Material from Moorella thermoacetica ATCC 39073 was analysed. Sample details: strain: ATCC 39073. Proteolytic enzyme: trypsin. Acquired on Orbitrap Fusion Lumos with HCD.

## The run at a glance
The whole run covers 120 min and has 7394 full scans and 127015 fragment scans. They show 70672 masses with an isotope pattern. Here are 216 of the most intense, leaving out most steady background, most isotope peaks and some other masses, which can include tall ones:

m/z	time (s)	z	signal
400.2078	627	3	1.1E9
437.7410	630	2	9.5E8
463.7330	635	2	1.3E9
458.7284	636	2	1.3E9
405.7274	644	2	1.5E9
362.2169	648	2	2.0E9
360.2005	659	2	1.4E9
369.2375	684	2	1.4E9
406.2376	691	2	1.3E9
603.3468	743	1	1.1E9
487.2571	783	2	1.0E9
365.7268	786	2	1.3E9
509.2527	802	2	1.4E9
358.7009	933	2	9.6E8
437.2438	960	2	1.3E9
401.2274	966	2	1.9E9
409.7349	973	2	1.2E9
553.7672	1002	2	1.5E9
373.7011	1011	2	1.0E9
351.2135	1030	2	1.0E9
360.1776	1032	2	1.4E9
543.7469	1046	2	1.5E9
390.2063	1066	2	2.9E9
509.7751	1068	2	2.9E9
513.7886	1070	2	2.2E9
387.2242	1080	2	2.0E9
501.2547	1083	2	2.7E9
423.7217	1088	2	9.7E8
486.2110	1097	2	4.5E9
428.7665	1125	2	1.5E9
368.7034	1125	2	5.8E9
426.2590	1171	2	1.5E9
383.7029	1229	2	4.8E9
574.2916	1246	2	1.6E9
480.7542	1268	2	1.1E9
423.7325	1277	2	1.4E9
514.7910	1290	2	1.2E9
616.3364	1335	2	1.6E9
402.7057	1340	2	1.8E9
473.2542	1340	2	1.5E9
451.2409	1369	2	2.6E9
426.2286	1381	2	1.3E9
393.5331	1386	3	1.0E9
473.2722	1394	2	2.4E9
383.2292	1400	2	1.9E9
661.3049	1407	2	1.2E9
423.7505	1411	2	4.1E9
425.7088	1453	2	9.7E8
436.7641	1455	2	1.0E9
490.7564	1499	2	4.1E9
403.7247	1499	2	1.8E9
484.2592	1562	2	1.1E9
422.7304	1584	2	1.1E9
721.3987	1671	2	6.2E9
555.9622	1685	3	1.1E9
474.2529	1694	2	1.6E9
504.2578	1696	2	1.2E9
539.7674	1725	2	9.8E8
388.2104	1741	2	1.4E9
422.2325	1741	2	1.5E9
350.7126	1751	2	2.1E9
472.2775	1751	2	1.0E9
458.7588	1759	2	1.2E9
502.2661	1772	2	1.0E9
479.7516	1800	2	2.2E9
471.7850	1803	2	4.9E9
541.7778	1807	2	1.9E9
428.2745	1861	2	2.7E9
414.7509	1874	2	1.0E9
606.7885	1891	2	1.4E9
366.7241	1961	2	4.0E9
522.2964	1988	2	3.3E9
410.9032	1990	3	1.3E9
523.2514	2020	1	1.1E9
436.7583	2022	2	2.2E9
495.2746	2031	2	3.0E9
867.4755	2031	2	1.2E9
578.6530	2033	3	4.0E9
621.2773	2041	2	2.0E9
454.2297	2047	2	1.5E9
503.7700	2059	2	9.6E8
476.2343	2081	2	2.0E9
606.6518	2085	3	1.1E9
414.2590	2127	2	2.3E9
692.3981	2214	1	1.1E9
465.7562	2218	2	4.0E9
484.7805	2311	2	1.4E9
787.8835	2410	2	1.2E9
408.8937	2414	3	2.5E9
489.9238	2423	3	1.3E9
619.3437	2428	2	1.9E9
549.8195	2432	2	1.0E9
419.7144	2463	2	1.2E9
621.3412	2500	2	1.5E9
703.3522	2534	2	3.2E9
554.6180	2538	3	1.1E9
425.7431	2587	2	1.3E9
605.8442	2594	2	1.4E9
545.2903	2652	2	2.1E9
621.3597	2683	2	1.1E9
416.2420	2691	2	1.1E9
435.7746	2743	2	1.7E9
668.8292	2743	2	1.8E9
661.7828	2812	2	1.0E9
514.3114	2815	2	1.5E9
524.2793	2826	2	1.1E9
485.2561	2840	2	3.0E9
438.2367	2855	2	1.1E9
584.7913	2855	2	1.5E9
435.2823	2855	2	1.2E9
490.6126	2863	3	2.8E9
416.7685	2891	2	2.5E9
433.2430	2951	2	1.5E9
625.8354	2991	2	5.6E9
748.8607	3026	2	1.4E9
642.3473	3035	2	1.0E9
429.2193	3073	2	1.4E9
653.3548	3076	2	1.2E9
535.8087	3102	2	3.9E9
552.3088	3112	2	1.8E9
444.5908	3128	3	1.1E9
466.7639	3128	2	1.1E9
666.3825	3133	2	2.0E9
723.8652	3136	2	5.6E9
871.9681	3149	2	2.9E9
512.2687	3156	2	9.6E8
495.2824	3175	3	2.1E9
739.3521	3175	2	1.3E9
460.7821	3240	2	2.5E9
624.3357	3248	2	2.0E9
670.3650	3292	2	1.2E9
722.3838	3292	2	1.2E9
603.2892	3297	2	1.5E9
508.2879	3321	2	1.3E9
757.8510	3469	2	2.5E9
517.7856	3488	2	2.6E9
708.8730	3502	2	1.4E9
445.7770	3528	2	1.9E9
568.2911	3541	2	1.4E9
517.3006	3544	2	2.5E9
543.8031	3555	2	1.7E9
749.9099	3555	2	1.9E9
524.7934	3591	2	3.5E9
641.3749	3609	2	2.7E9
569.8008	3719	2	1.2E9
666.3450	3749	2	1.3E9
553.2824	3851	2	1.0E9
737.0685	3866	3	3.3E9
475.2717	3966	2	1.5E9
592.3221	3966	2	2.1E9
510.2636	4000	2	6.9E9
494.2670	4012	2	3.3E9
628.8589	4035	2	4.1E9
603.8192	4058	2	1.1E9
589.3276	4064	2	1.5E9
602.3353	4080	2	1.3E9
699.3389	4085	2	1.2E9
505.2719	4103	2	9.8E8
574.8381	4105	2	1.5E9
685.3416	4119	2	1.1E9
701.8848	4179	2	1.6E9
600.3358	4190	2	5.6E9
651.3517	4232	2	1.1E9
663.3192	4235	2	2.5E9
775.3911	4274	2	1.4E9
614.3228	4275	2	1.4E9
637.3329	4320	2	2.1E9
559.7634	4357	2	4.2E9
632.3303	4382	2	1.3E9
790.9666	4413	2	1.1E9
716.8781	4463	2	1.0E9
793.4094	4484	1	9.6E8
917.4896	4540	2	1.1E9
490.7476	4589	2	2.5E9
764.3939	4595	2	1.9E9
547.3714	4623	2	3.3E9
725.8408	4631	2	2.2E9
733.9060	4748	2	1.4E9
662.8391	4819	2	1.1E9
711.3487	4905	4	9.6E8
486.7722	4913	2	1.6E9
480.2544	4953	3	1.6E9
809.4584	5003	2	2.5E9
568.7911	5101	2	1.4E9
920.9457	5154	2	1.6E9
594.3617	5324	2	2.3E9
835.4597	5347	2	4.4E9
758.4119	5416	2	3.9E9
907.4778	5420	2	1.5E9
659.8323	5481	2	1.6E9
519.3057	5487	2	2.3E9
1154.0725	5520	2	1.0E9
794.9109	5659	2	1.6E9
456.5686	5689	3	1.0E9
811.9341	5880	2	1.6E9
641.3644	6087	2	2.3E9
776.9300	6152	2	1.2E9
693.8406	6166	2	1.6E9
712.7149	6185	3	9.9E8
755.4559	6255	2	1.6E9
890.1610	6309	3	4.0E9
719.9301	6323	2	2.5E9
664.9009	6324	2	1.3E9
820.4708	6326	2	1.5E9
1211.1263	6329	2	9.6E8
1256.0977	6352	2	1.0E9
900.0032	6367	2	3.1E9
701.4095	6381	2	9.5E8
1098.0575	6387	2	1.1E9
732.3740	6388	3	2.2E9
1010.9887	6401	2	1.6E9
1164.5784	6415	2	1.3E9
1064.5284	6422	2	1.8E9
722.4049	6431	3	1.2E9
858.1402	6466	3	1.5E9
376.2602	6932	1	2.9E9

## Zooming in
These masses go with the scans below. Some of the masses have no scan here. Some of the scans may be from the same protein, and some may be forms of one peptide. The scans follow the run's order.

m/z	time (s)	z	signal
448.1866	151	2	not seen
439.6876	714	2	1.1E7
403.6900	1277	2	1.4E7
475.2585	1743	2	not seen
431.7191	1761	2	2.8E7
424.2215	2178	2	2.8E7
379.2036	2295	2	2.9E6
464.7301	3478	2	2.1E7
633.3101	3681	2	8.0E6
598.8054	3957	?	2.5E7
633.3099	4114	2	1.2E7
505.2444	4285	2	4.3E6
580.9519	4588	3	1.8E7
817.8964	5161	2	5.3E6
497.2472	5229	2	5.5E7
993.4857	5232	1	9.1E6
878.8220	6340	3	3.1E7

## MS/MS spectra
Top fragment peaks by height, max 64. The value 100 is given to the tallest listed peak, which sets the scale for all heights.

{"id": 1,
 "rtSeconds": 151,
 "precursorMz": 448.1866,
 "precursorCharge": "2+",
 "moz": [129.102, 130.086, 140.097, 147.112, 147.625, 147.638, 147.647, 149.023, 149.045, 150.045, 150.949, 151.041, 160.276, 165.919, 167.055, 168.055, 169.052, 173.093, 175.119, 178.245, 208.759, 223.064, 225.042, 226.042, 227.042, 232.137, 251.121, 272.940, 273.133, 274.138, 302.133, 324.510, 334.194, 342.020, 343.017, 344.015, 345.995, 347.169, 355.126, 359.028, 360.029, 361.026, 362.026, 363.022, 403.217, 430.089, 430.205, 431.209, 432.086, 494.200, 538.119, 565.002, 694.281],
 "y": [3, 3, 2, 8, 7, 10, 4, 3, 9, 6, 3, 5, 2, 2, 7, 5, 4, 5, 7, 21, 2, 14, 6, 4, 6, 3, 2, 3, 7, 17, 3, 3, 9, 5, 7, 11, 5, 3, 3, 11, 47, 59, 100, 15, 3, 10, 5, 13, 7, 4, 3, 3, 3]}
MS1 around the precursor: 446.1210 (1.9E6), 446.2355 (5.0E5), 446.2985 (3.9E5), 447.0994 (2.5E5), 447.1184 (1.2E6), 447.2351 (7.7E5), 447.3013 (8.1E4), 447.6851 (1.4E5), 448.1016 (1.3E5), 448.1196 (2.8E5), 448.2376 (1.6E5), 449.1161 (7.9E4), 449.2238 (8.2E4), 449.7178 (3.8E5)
ID: EAAEM(+15.99)DGR via the M+1 peak (likely)
Protein: Uncharacterized protein (Moth_0304, Q2RLQ1), if the peptide is right
What each peak is:
m/z 173.093: a2
m/z 175.119: y1
m/z 232.137: y2
m/z 347.169: y3
m/z 430.205: y4-CH4SO
m/z 494.200: y4
m/z 694.281: y6

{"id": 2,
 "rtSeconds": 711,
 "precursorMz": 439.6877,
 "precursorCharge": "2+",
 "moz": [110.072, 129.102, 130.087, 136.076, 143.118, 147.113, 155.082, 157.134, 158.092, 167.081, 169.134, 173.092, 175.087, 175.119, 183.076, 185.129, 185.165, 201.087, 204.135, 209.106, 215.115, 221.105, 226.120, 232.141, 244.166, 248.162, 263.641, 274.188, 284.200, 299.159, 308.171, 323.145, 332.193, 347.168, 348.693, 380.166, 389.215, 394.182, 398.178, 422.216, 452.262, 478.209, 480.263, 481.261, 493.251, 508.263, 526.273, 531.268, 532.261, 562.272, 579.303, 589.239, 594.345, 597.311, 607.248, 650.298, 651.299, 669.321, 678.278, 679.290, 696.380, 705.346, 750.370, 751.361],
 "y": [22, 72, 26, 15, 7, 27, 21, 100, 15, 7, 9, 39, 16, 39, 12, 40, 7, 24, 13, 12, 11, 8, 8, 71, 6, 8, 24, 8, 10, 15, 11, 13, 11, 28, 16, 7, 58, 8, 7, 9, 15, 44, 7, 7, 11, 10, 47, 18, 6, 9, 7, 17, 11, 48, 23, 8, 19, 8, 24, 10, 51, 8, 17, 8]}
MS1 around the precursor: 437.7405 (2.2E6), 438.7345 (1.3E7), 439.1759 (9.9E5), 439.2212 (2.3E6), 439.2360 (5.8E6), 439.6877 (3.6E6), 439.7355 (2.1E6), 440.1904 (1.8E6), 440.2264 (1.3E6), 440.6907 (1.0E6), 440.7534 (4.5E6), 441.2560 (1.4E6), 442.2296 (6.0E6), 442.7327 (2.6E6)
ID: EAAEMDGR (confident)
Protein: Uncharacterized protein (Moth_0304, Q2RLQ1)
What each peak is:
m/z 158.092: y1-NH3
m/z 173.092: a2
m/z 175.119: y1
m/z 183.076: b2-H2O
m/z 201.087: b2
m/z 215.115: y2-NH3
m/z 232.141: y2
m/z 347.168: y3
m/z 478.209: y4
m/z 589.239: y5-H2O
m/z 607.248: y5

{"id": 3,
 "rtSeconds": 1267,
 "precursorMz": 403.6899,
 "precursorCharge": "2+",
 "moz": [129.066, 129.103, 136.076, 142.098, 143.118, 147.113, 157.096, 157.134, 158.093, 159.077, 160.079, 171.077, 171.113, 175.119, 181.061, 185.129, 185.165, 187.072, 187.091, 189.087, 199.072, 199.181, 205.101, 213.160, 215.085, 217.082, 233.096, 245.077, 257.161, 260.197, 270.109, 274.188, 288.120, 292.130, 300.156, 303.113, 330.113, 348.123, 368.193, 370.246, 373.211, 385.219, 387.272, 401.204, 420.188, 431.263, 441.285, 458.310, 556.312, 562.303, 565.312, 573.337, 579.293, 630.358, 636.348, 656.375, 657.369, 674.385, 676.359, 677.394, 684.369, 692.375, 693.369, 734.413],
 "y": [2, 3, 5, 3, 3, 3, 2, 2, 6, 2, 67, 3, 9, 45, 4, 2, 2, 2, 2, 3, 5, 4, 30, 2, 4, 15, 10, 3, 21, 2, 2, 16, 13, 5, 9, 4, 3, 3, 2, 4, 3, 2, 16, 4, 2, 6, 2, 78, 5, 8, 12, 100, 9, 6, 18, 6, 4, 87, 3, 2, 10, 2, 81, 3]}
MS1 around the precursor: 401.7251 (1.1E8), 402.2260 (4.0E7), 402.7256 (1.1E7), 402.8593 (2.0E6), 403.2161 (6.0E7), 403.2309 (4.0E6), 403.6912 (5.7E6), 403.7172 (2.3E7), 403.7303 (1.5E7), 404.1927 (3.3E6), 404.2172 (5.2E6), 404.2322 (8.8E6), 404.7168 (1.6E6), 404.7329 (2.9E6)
ID: DEMGNLK (probable)
Protein: Uncharacterized protein (Moth_0304, Q2RLQ1)
What each peak is:
m/z 129.103: y1-H2O
m/z 147.113: y1
m/z 217.082: a2
m/z 245.077: b2
m/z 260.197: y2
m/z 348.123: a3
m/z 431.263: y4
m/z 562.303: y5
Likely co-fragmented peptide: MTDAIVR, 2+, precursor 403.22. Ions: y1 175.119, b2 233.096, y2 274.188, y3 387.272, y4 458.310, y5 573.337, y6 674.385

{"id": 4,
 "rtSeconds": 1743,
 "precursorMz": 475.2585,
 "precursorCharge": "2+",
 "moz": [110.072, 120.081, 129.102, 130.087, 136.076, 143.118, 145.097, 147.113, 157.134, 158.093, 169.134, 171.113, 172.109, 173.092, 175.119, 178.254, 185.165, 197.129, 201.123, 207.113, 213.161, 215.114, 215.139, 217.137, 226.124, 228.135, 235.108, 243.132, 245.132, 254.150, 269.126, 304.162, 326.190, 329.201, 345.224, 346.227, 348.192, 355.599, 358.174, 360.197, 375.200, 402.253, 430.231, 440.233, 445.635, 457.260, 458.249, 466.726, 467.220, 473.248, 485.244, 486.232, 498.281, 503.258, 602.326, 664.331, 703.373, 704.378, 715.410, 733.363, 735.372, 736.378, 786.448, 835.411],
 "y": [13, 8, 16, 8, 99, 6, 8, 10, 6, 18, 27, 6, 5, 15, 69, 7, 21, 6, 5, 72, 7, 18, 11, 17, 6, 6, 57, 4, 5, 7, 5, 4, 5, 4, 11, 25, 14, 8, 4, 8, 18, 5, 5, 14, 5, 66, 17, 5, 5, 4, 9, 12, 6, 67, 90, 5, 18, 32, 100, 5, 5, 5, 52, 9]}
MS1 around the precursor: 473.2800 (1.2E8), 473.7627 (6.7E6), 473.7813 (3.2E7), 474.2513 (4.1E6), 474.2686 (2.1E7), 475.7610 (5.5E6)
ID: YALVQAER (confident)
Protein: Uncharacterized protein (Moth_0304, Q2RLQ1)
What each peak is:
m/z 136.076: imm. Y
m/z 158.093: y1-NH3
m/z 175.119: y1
m/z 185.165: LV-CO internal
m/z 207.113: a2
m/z 213.161: LV internal
m/z 228.135: VQ internal
m/z 235.108: b2
m/z 304.162: y2
m/z 348.192: b3
m/z 358.174: y3-NH3
m/z 375.200: y3
m/z 485.244: y4-H2O
m/z 486.232: y4-NH3
m/z 503.258: y4
m/z 602.326: y5
m/z 715.410: y6
m/z 786.448: y7

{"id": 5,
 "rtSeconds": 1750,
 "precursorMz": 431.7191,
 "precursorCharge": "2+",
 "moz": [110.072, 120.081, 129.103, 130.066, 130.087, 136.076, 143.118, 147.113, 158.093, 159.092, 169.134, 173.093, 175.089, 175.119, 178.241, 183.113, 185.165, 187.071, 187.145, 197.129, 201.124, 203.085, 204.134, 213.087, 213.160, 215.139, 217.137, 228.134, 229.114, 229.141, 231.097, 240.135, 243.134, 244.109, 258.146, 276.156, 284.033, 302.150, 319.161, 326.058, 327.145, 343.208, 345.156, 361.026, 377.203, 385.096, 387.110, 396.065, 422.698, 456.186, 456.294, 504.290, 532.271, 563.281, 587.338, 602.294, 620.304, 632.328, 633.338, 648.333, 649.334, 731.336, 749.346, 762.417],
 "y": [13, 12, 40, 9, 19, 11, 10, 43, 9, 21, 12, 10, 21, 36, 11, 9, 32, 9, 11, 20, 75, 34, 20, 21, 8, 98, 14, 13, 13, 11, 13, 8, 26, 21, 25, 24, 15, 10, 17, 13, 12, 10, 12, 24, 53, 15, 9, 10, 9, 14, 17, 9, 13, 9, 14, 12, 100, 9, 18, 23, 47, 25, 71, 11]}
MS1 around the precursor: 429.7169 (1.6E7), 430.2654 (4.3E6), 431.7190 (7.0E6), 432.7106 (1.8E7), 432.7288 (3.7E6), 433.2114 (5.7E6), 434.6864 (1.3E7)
ID: LEGWTEK (confident)
Protein: Uncharacterized protein (Moth_0304, Q2RLQ1)
What each peak is:
m/z 129.103: y1-H2O
m/z 130.087: y1-NH3
m/z 147.113: y1
m/z 159.092: imm. W
m/z 215.139: a2
m/z 243.134: b2
m/z 258.146: y2-H2O
m/z 276.156: y2
m/z 327.145: GWT-H2O internal
m/z 345.156: GWT internal
m/z 377.203: y3
m/z 563.281: y4
m/z 602.294: y5-H2O
m/z 620.304: y5
m/z 731.336: y6-H2O
m/z 749.346: y6

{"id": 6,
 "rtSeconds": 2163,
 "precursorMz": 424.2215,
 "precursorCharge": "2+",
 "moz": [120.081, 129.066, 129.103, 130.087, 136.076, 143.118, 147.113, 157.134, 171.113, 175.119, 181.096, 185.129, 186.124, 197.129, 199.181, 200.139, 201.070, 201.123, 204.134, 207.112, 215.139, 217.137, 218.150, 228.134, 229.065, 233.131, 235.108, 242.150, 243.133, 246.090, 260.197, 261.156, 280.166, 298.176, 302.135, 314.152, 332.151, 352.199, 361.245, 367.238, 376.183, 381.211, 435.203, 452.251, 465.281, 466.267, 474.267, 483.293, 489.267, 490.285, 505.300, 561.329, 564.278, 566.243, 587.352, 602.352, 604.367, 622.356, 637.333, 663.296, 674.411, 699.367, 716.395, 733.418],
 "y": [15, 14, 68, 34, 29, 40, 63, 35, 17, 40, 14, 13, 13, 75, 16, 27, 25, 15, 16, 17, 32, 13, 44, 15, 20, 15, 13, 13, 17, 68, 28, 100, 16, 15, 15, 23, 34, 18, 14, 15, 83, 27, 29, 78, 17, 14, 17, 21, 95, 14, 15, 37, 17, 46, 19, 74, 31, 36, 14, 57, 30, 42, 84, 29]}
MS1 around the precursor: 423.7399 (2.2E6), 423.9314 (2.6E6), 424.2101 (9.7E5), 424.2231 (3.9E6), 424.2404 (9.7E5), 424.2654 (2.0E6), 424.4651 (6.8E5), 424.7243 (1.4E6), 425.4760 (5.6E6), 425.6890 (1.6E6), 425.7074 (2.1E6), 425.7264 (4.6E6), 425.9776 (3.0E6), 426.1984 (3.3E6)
ID: MNIIDNK (possible) or MINIDNK (unlikely)
What each peak is under the best match:
m/z 129.103: y1-H2O
m/z 130.087: y1-NH3
m/z 147.113: y1
m/z 229.065: b2-NH3
m/z 246.090: b2
m/z 261.156: y2
m/z 376.183: y3
m/z 489.267: y4
m/z 602.352: y5
m/z 699.367: y6-NH3
m/z 716.395: y6

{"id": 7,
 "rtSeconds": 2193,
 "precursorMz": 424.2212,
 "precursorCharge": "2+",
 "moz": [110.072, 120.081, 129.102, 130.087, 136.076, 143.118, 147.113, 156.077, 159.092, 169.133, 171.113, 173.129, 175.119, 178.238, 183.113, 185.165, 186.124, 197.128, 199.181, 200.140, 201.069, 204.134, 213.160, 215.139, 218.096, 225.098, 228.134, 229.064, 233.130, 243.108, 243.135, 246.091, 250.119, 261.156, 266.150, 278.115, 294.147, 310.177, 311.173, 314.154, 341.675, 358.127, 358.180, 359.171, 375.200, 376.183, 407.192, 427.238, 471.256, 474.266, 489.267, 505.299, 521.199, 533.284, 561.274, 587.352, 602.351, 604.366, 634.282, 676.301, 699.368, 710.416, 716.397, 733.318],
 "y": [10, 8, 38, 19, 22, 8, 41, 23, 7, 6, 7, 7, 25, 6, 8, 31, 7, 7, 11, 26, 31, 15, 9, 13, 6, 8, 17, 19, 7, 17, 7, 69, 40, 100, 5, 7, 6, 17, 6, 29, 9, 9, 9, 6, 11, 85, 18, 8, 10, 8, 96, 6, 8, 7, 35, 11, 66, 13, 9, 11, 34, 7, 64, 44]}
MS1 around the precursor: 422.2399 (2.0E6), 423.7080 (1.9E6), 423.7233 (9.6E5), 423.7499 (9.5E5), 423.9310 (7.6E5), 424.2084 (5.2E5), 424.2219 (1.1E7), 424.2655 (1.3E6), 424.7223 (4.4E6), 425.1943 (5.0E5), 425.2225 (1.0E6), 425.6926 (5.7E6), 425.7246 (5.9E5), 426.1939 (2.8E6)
ID: MNIIDNK (likely)
What each peak is:
m/z 129.102: y1-H2O
m/z 130.087: y1-NH3
m/z 147.113: y1
m/z 200.140: NI-CO internal
m/z 218.096: a2
m/z 228.134: NI internal
m/z 229.064: b2-NH3
m/z 246.091: b2
m/z 261.156: y2
m/z 359.171: b3
m/z 376.183: y3
m/z 471.256: y4-H2O
m/z 489.267: y4
m/z 602.351: y5
m/z 699.368: y6-NH3
m/z 716.397: y6

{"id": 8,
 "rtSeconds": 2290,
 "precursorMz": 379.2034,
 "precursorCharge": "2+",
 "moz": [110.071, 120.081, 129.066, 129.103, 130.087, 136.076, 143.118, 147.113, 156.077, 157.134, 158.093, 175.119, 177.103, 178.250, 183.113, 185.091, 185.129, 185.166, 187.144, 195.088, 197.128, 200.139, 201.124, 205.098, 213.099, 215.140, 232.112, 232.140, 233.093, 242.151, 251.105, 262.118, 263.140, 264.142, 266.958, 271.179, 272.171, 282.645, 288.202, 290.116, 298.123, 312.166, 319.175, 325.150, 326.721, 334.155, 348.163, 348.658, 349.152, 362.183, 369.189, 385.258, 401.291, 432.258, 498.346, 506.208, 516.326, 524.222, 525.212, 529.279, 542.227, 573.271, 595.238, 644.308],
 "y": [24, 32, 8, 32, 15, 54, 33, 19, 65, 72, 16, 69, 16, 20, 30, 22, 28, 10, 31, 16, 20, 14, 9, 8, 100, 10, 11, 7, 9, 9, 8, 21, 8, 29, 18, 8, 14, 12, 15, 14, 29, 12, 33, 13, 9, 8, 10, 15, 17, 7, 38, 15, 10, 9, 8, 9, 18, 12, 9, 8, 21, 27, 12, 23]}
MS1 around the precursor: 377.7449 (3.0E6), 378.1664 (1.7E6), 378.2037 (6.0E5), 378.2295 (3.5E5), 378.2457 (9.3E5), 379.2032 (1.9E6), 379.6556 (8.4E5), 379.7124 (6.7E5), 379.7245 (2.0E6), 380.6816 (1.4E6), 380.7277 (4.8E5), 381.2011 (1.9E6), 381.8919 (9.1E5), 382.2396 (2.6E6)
ID: LAGFGVGH (confident)
Protein: QueT transporter (Moth_0709, Q2RKL2)
What each peak is:
m/z 110.071: imm. H
m/z 120.081: imm. F
m/z 156.077: y1
m/z 157.134: a2
m/z 185.129: b2
m/z 195.088: y2-H2O
m/z 213.099: y2
m/z 242.151: b3
m/z 262.118: GFG internal
m/z 312.166: y3
m/z 369.189: y4

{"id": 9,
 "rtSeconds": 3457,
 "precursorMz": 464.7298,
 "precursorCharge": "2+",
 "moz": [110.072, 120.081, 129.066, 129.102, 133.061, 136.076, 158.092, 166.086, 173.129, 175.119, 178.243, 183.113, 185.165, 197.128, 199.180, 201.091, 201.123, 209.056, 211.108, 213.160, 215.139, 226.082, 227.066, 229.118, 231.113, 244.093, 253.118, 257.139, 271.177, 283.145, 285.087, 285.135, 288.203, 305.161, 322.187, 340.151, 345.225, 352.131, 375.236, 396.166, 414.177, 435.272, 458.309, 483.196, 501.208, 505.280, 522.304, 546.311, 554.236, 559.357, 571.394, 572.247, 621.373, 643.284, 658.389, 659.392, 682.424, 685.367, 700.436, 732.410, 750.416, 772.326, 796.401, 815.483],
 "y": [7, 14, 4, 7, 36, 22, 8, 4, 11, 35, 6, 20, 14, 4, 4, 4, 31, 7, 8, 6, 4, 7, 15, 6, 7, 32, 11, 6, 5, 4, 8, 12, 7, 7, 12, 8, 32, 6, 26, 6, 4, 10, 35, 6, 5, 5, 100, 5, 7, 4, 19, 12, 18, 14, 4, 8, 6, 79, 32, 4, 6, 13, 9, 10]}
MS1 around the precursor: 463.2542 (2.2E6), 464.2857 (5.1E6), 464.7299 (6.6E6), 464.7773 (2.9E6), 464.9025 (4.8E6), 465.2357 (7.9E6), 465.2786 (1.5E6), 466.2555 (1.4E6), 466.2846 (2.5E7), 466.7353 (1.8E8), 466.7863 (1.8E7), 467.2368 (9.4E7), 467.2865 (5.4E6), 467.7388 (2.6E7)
ID: DQYFSLR (confident)
Protein: Uncharacterized protein (Moth_0304, Q2RLQ1)
What each peak is:
m/z 120.081: imm. F
m/z 136.076: imm. Y
m/z 158.092: y1-NH3
m/z 173.129: SL-CO internal
m/z 175.119: y1
m/z 183.113: SL-H2O internal
m/z 201.123: SL internal
m/z 226.082: b2-H2O
m/z 227.066: b2-NH3
m/z 244.093: b2
m/z 271.177: y2-NH3
m/z 288.203: y2
m/z 375.236: y3
m/z 505.280: y4-NH3
m/z 522.304: y4
m/z 685.367: y5
m/z 796.401: y6-NH3
Likely co-fragmented peptide: HFESAAEVSLFR, 3+, precursor 464.90. Ions: b2 285.135, y2 322.187, b3 414.177, y3 435.272, b4 501.208, b5 572.247, y5 621.373, b6 643.284, y6 750.416, b7 772.326

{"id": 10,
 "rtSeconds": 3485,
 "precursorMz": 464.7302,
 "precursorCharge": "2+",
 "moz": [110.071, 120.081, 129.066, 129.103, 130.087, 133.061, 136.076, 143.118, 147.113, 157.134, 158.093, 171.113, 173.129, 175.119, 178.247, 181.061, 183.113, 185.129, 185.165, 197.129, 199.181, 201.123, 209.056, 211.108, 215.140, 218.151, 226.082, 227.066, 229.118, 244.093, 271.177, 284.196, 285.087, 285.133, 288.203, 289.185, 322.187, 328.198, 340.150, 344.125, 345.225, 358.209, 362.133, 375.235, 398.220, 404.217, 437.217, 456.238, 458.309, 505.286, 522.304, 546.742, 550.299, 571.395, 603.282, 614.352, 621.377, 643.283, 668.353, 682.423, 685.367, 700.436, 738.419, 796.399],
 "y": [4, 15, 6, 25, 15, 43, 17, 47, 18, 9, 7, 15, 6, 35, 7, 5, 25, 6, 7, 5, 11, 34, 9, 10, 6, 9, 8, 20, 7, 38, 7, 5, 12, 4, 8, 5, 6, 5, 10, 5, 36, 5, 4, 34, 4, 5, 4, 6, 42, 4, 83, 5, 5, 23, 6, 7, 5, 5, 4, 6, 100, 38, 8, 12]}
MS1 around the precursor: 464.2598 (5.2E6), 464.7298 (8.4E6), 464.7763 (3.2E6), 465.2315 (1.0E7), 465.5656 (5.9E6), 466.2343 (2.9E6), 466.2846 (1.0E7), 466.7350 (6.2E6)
Same precursor as scan 9 and at about the same time. Recurring here: scan 9's b2, y1, y2, y3, y4 and y5.
ID: DQYFSLR (confident)
Protein: Uncharacterized protein (Moth_0304, Q2RLQ1)
What each peak is:
m/z 120.081: imm. F
m/z 136.076: imm. Y
m/z 158.093: y1-NH3
m/z 173.129: SL-CO internal
m/z 175.119: y1
m/z 183.113: SL-H2O internal
m/z 201.123: SL internal
m/z 226.082: b2-H2O
m/z 227.066: b2-NH3
m/z 244.093: b2
m/z 271.177: y2-NH3
m/z 288.203: y2
m/z 358.209: y3-NH3
m/z 375.235: y3
m/z 522.304: y4
m/z 685.367: y5
m/z 796.399: y6-NH3

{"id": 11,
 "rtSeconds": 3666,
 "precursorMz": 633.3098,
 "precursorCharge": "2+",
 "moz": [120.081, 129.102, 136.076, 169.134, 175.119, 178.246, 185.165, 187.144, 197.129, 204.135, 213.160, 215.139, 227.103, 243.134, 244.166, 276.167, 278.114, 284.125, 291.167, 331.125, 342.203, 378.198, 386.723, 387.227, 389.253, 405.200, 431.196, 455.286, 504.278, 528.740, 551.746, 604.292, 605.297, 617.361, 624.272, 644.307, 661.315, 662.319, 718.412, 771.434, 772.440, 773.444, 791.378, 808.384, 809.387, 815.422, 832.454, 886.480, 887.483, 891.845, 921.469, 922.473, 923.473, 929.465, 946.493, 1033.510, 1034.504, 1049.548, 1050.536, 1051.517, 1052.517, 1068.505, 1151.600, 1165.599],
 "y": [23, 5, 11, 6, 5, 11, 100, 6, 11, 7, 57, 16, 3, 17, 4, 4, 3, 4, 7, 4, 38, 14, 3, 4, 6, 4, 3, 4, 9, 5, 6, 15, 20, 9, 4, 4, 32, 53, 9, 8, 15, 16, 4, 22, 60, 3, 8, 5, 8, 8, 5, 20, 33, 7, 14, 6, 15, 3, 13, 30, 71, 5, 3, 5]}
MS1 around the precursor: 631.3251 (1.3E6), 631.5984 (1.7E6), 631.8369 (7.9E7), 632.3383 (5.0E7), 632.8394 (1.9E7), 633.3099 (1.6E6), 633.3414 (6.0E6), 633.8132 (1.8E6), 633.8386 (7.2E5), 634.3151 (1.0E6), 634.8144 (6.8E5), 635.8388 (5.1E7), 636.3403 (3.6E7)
ID: DGFNNTLDITR (probable)
Protein: Uncharacterized protein (Moth_0304, Q2RLQ1)
What each peak is:
m/z 120.081: imm. F
m/z 175.119: y1
m/z 276.167: y2
m/z 389.253: y3
m/z 504.278: y4
m/z 617.361: y5
m/z 718.412: y6
m/z 815.422: y7-NH3
m/z 832.454: y7
m/z 929.465: y8-NH3
m/z 946.493: y8
Likely co-fragmented peptide: VIEIFGPESSGK, 2+, precursor 631.84. Ions: y2 204.135, b2 213.160, y3 291.167, b3 342.203, y4 378.198, b4 455.286, y6 604.292, y7 661.315, y8 808.384, y9 921.469

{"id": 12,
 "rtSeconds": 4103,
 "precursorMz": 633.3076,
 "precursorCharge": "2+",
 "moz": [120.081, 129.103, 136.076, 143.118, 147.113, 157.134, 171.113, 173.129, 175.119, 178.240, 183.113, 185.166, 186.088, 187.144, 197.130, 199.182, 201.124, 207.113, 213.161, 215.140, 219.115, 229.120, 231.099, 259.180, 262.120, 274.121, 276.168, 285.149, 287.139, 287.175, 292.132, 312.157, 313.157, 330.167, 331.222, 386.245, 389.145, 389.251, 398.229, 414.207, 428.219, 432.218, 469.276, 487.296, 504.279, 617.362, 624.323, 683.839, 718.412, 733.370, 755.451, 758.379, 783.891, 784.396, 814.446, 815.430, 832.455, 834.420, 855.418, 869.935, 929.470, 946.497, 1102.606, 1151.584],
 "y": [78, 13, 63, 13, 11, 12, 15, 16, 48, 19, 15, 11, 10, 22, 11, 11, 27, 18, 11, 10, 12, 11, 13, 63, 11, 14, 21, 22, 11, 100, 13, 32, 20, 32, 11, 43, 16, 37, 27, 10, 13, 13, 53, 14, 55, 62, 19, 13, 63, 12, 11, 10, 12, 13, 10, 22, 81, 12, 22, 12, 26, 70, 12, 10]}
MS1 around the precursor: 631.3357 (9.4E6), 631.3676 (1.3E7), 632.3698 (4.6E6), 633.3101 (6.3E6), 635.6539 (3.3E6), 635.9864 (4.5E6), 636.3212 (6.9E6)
Same precursor as scan 11, but 7 min later. Recurring here: that scan's y1, y2, y3, y4, y5, y6, y7 and y8.
ID: DGFNNTLDITR (confident)
Protein: Uncharacterized protein (Moth_0304, Q2RLQ1)
What each peak is:
m/z 120.081: imm. F
m/z 175.119: y1
m/z 276.168: y2
m/z 292.132: a3
m/z 312.157: TLD-H2O internal
m/z 330.167: TLD internal
m/z 389.251: y3
m/z 504.279: y4
m/z 617.362: y5
m/z 718.412: y6
m/z 814.446: y7-H2O
m/z 815.430: y7-NH3
m/z 832.455: y7
m/z 929.470: y8-NH3
m/z 946.497: y8

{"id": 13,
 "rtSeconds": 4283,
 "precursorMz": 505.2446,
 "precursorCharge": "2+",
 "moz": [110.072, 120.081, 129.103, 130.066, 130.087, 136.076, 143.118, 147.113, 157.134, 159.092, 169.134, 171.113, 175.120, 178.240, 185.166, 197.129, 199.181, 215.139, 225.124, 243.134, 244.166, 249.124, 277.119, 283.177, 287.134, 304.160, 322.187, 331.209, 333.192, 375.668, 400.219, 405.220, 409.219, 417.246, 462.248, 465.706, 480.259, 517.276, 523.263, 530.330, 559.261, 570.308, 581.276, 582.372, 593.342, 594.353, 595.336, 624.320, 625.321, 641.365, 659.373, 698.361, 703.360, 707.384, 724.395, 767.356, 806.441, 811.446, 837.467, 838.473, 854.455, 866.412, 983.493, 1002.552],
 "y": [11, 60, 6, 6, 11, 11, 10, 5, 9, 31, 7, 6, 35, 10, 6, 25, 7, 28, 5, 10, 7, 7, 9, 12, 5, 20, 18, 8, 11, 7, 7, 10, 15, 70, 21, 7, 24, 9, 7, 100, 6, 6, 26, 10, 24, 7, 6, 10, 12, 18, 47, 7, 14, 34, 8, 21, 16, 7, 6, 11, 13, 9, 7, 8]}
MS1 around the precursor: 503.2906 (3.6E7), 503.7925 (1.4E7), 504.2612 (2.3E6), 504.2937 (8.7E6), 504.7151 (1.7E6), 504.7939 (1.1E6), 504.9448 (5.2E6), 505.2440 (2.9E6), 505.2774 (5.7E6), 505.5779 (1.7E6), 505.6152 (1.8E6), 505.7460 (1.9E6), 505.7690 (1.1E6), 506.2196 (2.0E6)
ID: ELWTM(+15.99)WK (probable)
Protein: QueT transporter (Moth_0709, Q2RKL2)
What each peak is:
m/z 129.103: y1-H2O
m/z 130.087: y1-NH3
m/z 147.113: y1
m/z 159.092: imm. W
m/z 215.139: a2
m/z 225.124: b2-H2O
m/z 243.134: b2
m/z 333.192: y2
m/z 375.668: y5-NH3++
m/z 517.276: y4-CH4SO
m/z 581.276: y4
m/z 703.360: y5-CH4SO
m/z 767.356: y5

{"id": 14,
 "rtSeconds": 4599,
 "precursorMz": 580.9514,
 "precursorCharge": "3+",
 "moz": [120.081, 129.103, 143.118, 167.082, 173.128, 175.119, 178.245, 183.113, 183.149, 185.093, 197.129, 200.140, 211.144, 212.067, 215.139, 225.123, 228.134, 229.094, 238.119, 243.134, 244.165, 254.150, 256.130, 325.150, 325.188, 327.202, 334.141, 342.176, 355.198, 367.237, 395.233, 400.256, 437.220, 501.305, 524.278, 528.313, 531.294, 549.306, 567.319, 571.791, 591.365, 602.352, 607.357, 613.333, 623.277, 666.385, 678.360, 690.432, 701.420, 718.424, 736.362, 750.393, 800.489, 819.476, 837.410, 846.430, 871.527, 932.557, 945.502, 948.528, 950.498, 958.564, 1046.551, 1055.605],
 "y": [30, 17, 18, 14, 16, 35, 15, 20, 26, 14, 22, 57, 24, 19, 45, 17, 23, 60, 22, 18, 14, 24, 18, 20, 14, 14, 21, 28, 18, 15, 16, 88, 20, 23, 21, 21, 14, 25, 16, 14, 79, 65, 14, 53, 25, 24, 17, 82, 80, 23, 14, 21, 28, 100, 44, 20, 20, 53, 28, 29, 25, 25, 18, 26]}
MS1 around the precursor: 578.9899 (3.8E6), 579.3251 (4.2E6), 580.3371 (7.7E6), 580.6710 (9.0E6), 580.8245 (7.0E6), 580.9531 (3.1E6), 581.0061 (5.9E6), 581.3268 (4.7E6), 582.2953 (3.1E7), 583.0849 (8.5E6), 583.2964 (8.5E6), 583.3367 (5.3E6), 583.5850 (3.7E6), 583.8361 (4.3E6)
ID: NLDAFMDAIHPGGGTPK (probable)
Protein: Uncharacterized protein (Moth_0304, Q2RLQ1)
What each peak is:
m/z 120.081: imm. F
m/z 129.103: y1-H2O
m/z 200.140: a2
m/z 228.134: b2
m/z 244.165: y2
m/z 325.150: b3-H2O
m/z 327.202: y3-H2O
m/z 613.333: y7
m/z 750.393: y8
m/z 846.430: y9-NH3
Likely co-fragmented peptide: NNLEVGVLFR, 2+, precursor 580.82. Ions: y1 175.119, b2 229.094, b3 342.176, y5 591.365, y6 690.432, y7 819.476, y8 932.557

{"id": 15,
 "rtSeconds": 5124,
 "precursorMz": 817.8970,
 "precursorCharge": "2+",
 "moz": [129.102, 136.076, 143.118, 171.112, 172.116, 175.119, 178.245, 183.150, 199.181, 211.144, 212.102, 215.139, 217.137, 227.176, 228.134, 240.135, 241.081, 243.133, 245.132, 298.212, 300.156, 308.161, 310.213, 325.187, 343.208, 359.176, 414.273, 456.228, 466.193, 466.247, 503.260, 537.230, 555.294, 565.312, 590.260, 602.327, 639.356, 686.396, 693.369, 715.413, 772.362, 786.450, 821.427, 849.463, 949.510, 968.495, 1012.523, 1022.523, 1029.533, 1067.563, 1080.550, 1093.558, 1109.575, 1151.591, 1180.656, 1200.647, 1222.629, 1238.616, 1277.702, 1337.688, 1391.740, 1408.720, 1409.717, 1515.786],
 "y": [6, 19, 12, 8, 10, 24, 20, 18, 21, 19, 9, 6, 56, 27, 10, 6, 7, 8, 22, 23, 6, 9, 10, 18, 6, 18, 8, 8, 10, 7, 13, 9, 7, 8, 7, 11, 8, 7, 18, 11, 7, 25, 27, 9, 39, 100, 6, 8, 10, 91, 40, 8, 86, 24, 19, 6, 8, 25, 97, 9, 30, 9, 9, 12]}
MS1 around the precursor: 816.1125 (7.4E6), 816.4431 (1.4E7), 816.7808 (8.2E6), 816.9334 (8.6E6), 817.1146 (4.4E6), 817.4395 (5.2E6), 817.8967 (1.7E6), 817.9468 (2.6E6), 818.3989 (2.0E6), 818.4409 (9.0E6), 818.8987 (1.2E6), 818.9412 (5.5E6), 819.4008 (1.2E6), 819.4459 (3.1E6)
Relative to scan 4, the neutral mass is about 685.28 Da heavier. Shared peaks include that scan's y1, y4, y5, y6 and y7.
ID: EEGPAAMYALVQAER (confident)
Protein: Uncharacterized protein (Moth_0304, Q2RLQ1)
What each peak is:
m/z 136.076: imm. Y
m/z 175.119: y1
m/z 240.135: PAA internal
m/z 241.081: b2-H2O
m/z 466.193: b5-H2O
m/z 503.260: y4
m/z 537.230: b6-H2O
m/z 602.327: y5
m/z 715.413: y6
m/z 786.450: y7
m/z 949.510: y8
m/z 1080.550: y9
m/z 1151.591: y10
m/z 1222.629: y11

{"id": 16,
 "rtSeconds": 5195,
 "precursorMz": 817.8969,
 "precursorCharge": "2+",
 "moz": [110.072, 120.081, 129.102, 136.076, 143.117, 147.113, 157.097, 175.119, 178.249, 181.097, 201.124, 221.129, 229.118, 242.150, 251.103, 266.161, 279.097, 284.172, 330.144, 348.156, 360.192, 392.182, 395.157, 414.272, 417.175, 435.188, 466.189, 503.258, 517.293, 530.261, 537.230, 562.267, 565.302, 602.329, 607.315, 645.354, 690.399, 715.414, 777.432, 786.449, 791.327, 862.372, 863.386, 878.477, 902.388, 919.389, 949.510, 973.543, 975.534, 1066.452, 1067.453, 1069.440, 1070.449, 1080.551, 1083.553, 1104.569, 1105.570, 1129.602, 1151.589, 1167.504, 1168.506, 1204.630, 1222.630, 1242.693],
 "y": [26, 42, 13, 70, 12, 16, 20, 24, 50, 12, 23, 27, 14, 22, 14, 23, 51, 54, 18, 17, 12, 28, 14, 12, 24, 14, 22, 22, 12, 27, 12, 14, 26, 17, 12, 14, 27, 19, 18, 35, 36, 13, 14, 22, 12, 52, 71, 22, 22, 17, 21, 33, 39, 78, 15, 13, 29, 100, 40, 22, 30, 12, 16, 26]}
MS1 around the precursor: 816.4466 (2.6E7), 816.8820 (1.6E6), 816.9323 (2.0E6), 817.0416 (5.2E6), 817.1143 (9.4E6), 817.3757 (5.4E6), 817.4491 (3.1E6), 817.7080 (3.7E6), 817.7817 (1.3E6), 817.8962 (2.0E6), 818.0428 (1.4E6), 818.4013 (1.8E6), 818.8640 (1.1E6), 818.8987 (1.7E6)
Same precursor as scan 15. Recurring here: scan 15's y4, y5, y6, y7, y8, y9, y10 and y11.
ID: EEGPAAMYALVQAER (confident)
Protein: Uncharacterized protein (Moth_0304, Q2RLQ1)
What each peak is:
m/z 136.076: imm. Y
m/z 175.119: y1
m/z 395.157: b4-H2O
m/z 466.189: b5-H2O
m/z 503.258: y4
m/z 537.230: b6-H2O
m/z 602.329: y5
m/z 715.414: y6
m/z 786.449: y7
m/z 949.510: y8
m/z 1080.551: y9
m/z 1151.589: y10
m/z 1222.630: y11
Likely co-fragmented peptide: SPYSIYNEDLVTFGAGGDYDHK, 3+, precursor 816.71. Ions: y1 147.113, y2 284.172, b3 348.156, b4 435.188, y4 562.267, y8 862.372, y9 919.389, y11 1167.504

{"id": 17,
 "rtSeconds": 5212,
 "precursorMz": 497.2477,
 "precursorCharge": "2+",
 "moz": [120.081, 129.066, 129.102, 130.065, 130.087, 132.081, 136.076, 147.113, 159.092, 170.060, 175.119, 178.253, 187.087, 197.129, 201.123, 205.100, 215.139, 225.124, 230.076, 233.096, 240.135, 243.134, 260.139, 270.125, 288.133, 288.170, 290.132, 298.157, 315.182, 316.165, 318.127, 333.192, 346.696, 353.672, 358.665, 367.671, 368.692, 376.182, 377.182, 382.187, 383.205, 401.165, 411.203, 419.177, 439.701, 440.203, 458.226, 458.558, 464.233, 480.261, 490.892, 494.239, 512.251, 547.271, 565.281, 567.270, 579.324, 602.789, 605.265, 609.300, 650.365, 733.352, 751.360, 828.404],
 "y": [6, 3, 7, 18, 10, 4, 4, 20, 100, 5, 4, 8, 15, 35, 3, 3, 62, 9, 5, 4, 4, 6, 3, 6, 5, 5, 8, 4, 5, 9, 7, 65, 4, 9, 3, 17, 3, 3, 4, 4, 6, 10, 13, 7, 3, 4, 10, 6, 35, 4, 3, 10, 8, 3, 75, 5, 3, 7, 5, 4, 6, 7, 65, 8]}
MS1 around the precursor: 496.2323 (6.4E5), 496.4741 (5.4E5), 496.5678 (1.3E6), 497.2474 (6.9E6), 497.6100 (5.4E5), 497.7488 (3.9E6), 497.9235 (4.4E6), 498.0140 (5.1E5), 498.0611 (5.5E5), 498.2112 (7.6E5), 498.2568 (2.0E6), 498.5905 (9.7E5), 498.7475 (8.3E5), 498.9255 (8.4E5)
Against scan 13, the neutral mass is about 15.99 Da lighter. Recurring here: that scan's b2, y1 and y2. Moved by the same mass: that scan's y4 to 565.281, y5 to 751.360.
ID: ELWTMWK (confident)
Protein: QueT transporter (Moth_0709, Q2RKL2)
What each peak is:
m/z 129.102: y1-H2O
m/z 130.087: y1-NH3
m/z 147.113: y1
m/z 159.092: imm. W
m/z 205.100: TM-CO internal
m/z 215.139: a2
m/z 225.124: b2-H2O
m/z 233.096: TM internal
m/z 243.134: b2
m/z 260.139: WT-CO internal
m/z 270.125: WT-H2O internal
m/z 288.133: WT internal
m/z 290.132: MW-CO internal
m/z 315.182: y2-H2O
m/z 316.165: y2-NH3
m/z 318.127: MW internal
m/z 333.192: y2
m/z 367.671: y5-NH3++
m/z 376.182: y5++
m/z 401.165: WTM-H2O internal
m/z 411.203: b3-H2O
m/z 419.177: WTM internal
m/z 464.233: y3
m/z 512.251: b4-H2O
m/z 547.271: y4-H2O
m/z 565.281: y4
m/z 733.352: y5-H2O
m/z 751.360: y5

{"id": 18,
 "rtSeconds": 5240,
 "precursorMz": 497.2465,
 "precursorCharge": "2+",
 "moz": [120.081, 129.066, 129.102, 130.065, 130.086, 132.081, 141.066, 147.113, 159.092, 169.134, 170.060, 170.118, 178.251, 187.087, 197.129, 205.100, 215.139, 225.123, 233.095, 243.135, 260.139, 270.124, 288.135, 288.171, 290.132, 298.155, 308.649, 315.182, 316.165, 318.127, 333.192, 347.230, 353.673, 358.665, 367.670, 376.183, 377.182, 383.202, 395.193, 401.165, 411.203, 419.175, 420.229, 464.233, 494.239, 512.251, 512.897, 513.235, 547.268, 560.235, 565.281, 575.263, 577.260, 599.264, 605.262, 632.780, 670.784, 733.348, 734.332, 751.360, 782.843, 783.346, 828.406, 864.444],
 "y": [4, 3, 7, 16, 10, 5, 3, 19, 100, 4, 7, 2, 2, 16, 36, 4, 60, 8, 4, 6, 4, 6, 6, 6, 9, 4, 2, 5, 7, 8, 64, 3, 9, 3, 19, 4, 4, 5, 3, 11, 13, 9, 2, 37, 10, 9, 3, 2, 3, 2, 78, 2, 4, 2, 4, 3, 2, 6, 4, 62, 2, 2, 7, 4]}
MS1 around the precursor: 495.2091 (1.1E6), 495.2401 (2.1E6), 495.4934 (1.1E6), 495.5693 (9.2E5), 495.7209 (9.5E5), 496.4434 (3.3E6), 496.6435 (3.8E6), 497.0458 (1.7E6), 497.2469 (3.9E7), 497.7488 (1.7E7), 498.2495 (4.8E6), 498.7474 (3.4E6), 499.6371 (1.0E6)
The same precursor as scan 17 and at about the same time. Recurring here: that scan's b2, y1, y2, y3, y4, y5 and y5++.
ID: ELWTMWK (confident)
Protein: QueT transporter (Moth_0709, Q2RKL2)
What each peak is:
m/z 129.102: y1-H2O
m/z 130.086: y1-NH3
m/z 147.113: y1
m/z 159.092: imm. W
m/z 205.100: TM-CO internal
m/z 215.139: a2
m/z 225.123: b2-H2O
m/z 233.095: TM internal
m/z 243.135: b2
m/z 260.139: WT-CO internal
m/z 270.124: WT-H2O internal
m/z 288.135: WT internal
m/z 290.132: MW-CO internal
m/z 315.182: y2-H2O
m/z 316.165: y2-NH3
m/z 318.127: MW internal
m/z 333.192: y2
m/z 367.670: y5-NH3++
m/z 376.183: y5++
m/z 401.165: WTM-H2O internal
m/z 411.203: b3-H2O
m/z 419.175: WTM internal
m/z 464.233: y3
m/z 512.251: b4-H2O
m/z 547.268: y4-H2O
m/z 565.281: y4
m/z 733.348: y5-H2O
m/z 734.332: y5-NH3
m/z 751.360: y5
m/z 864.444: y6

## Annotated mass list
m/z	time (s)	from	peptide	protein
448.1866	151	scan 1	EAAEM(+15.99)DGR via the M+1 peak (uncertain)	Uncharacterized protein (Q2RLQ1), if the peptide is right
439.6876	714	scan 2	EAAEMDGR	Uncharacterized protein (Q2RLQ1)
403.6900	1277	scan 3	DEMGNLK	Uncharacterized protein (Q2RLQ1)
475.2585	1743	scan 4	YALVQAER	Uncharacterized protein (Q2RLQ1)
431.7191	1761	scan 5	LEGWTEK	Uncharacterized protein (Q2RLQ1)
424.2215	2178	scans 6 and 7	MNIIDNK (uncertain)	-
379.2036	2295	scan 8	LAGFGVGH	QueT transporter (Q2RKL2)
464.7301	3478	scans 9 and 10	DQYFSLR	Uncharacterized protein (Q2RLQ1)
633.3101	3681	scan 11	DGFNNTLDITR	Uncharacterized protein (Q2RLQ1)
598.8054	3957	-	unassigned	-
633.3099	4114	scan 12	DGFNNTLDITR	Uncharacterized protein (Q2RLQ1)
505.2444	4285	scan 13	ELWTM(+15.99)WK	QueT transporter (Q2RKL2)
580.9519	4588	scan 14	NLDAFMDAIHPGGGTPK	Uncharacterized protein (Q2RLQ1)
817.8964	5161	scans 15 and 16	EEGPAAMYALVQAER	Uncharacterized protein (Q2RLQ1)
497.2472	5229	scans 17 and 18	ELWTMWK	QueT transporter (Q2RKL2)
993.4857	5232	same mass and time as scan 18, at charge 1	ELWTMWK	QueT transporter (Q2RKL2)
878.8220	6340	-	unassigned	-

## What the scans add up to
- Scans 2, 3, 4, 5, 9, 10, 11, 12, 14, 15 and 16: 8 peptides of Uncharacterized protein (Moth_0304, Q2RLQ1). These scans cover residues 258-289, 328-342, 355-368 and 374-384 of its 393 residues. Scan 1 may belong here too.
- Scans 8, 13, 17 and 18: 2 peptides of QueT transporter (Moth_0709, Q2RKL2). These scans cover residues 3-9 and 227-234 of its 262 residues.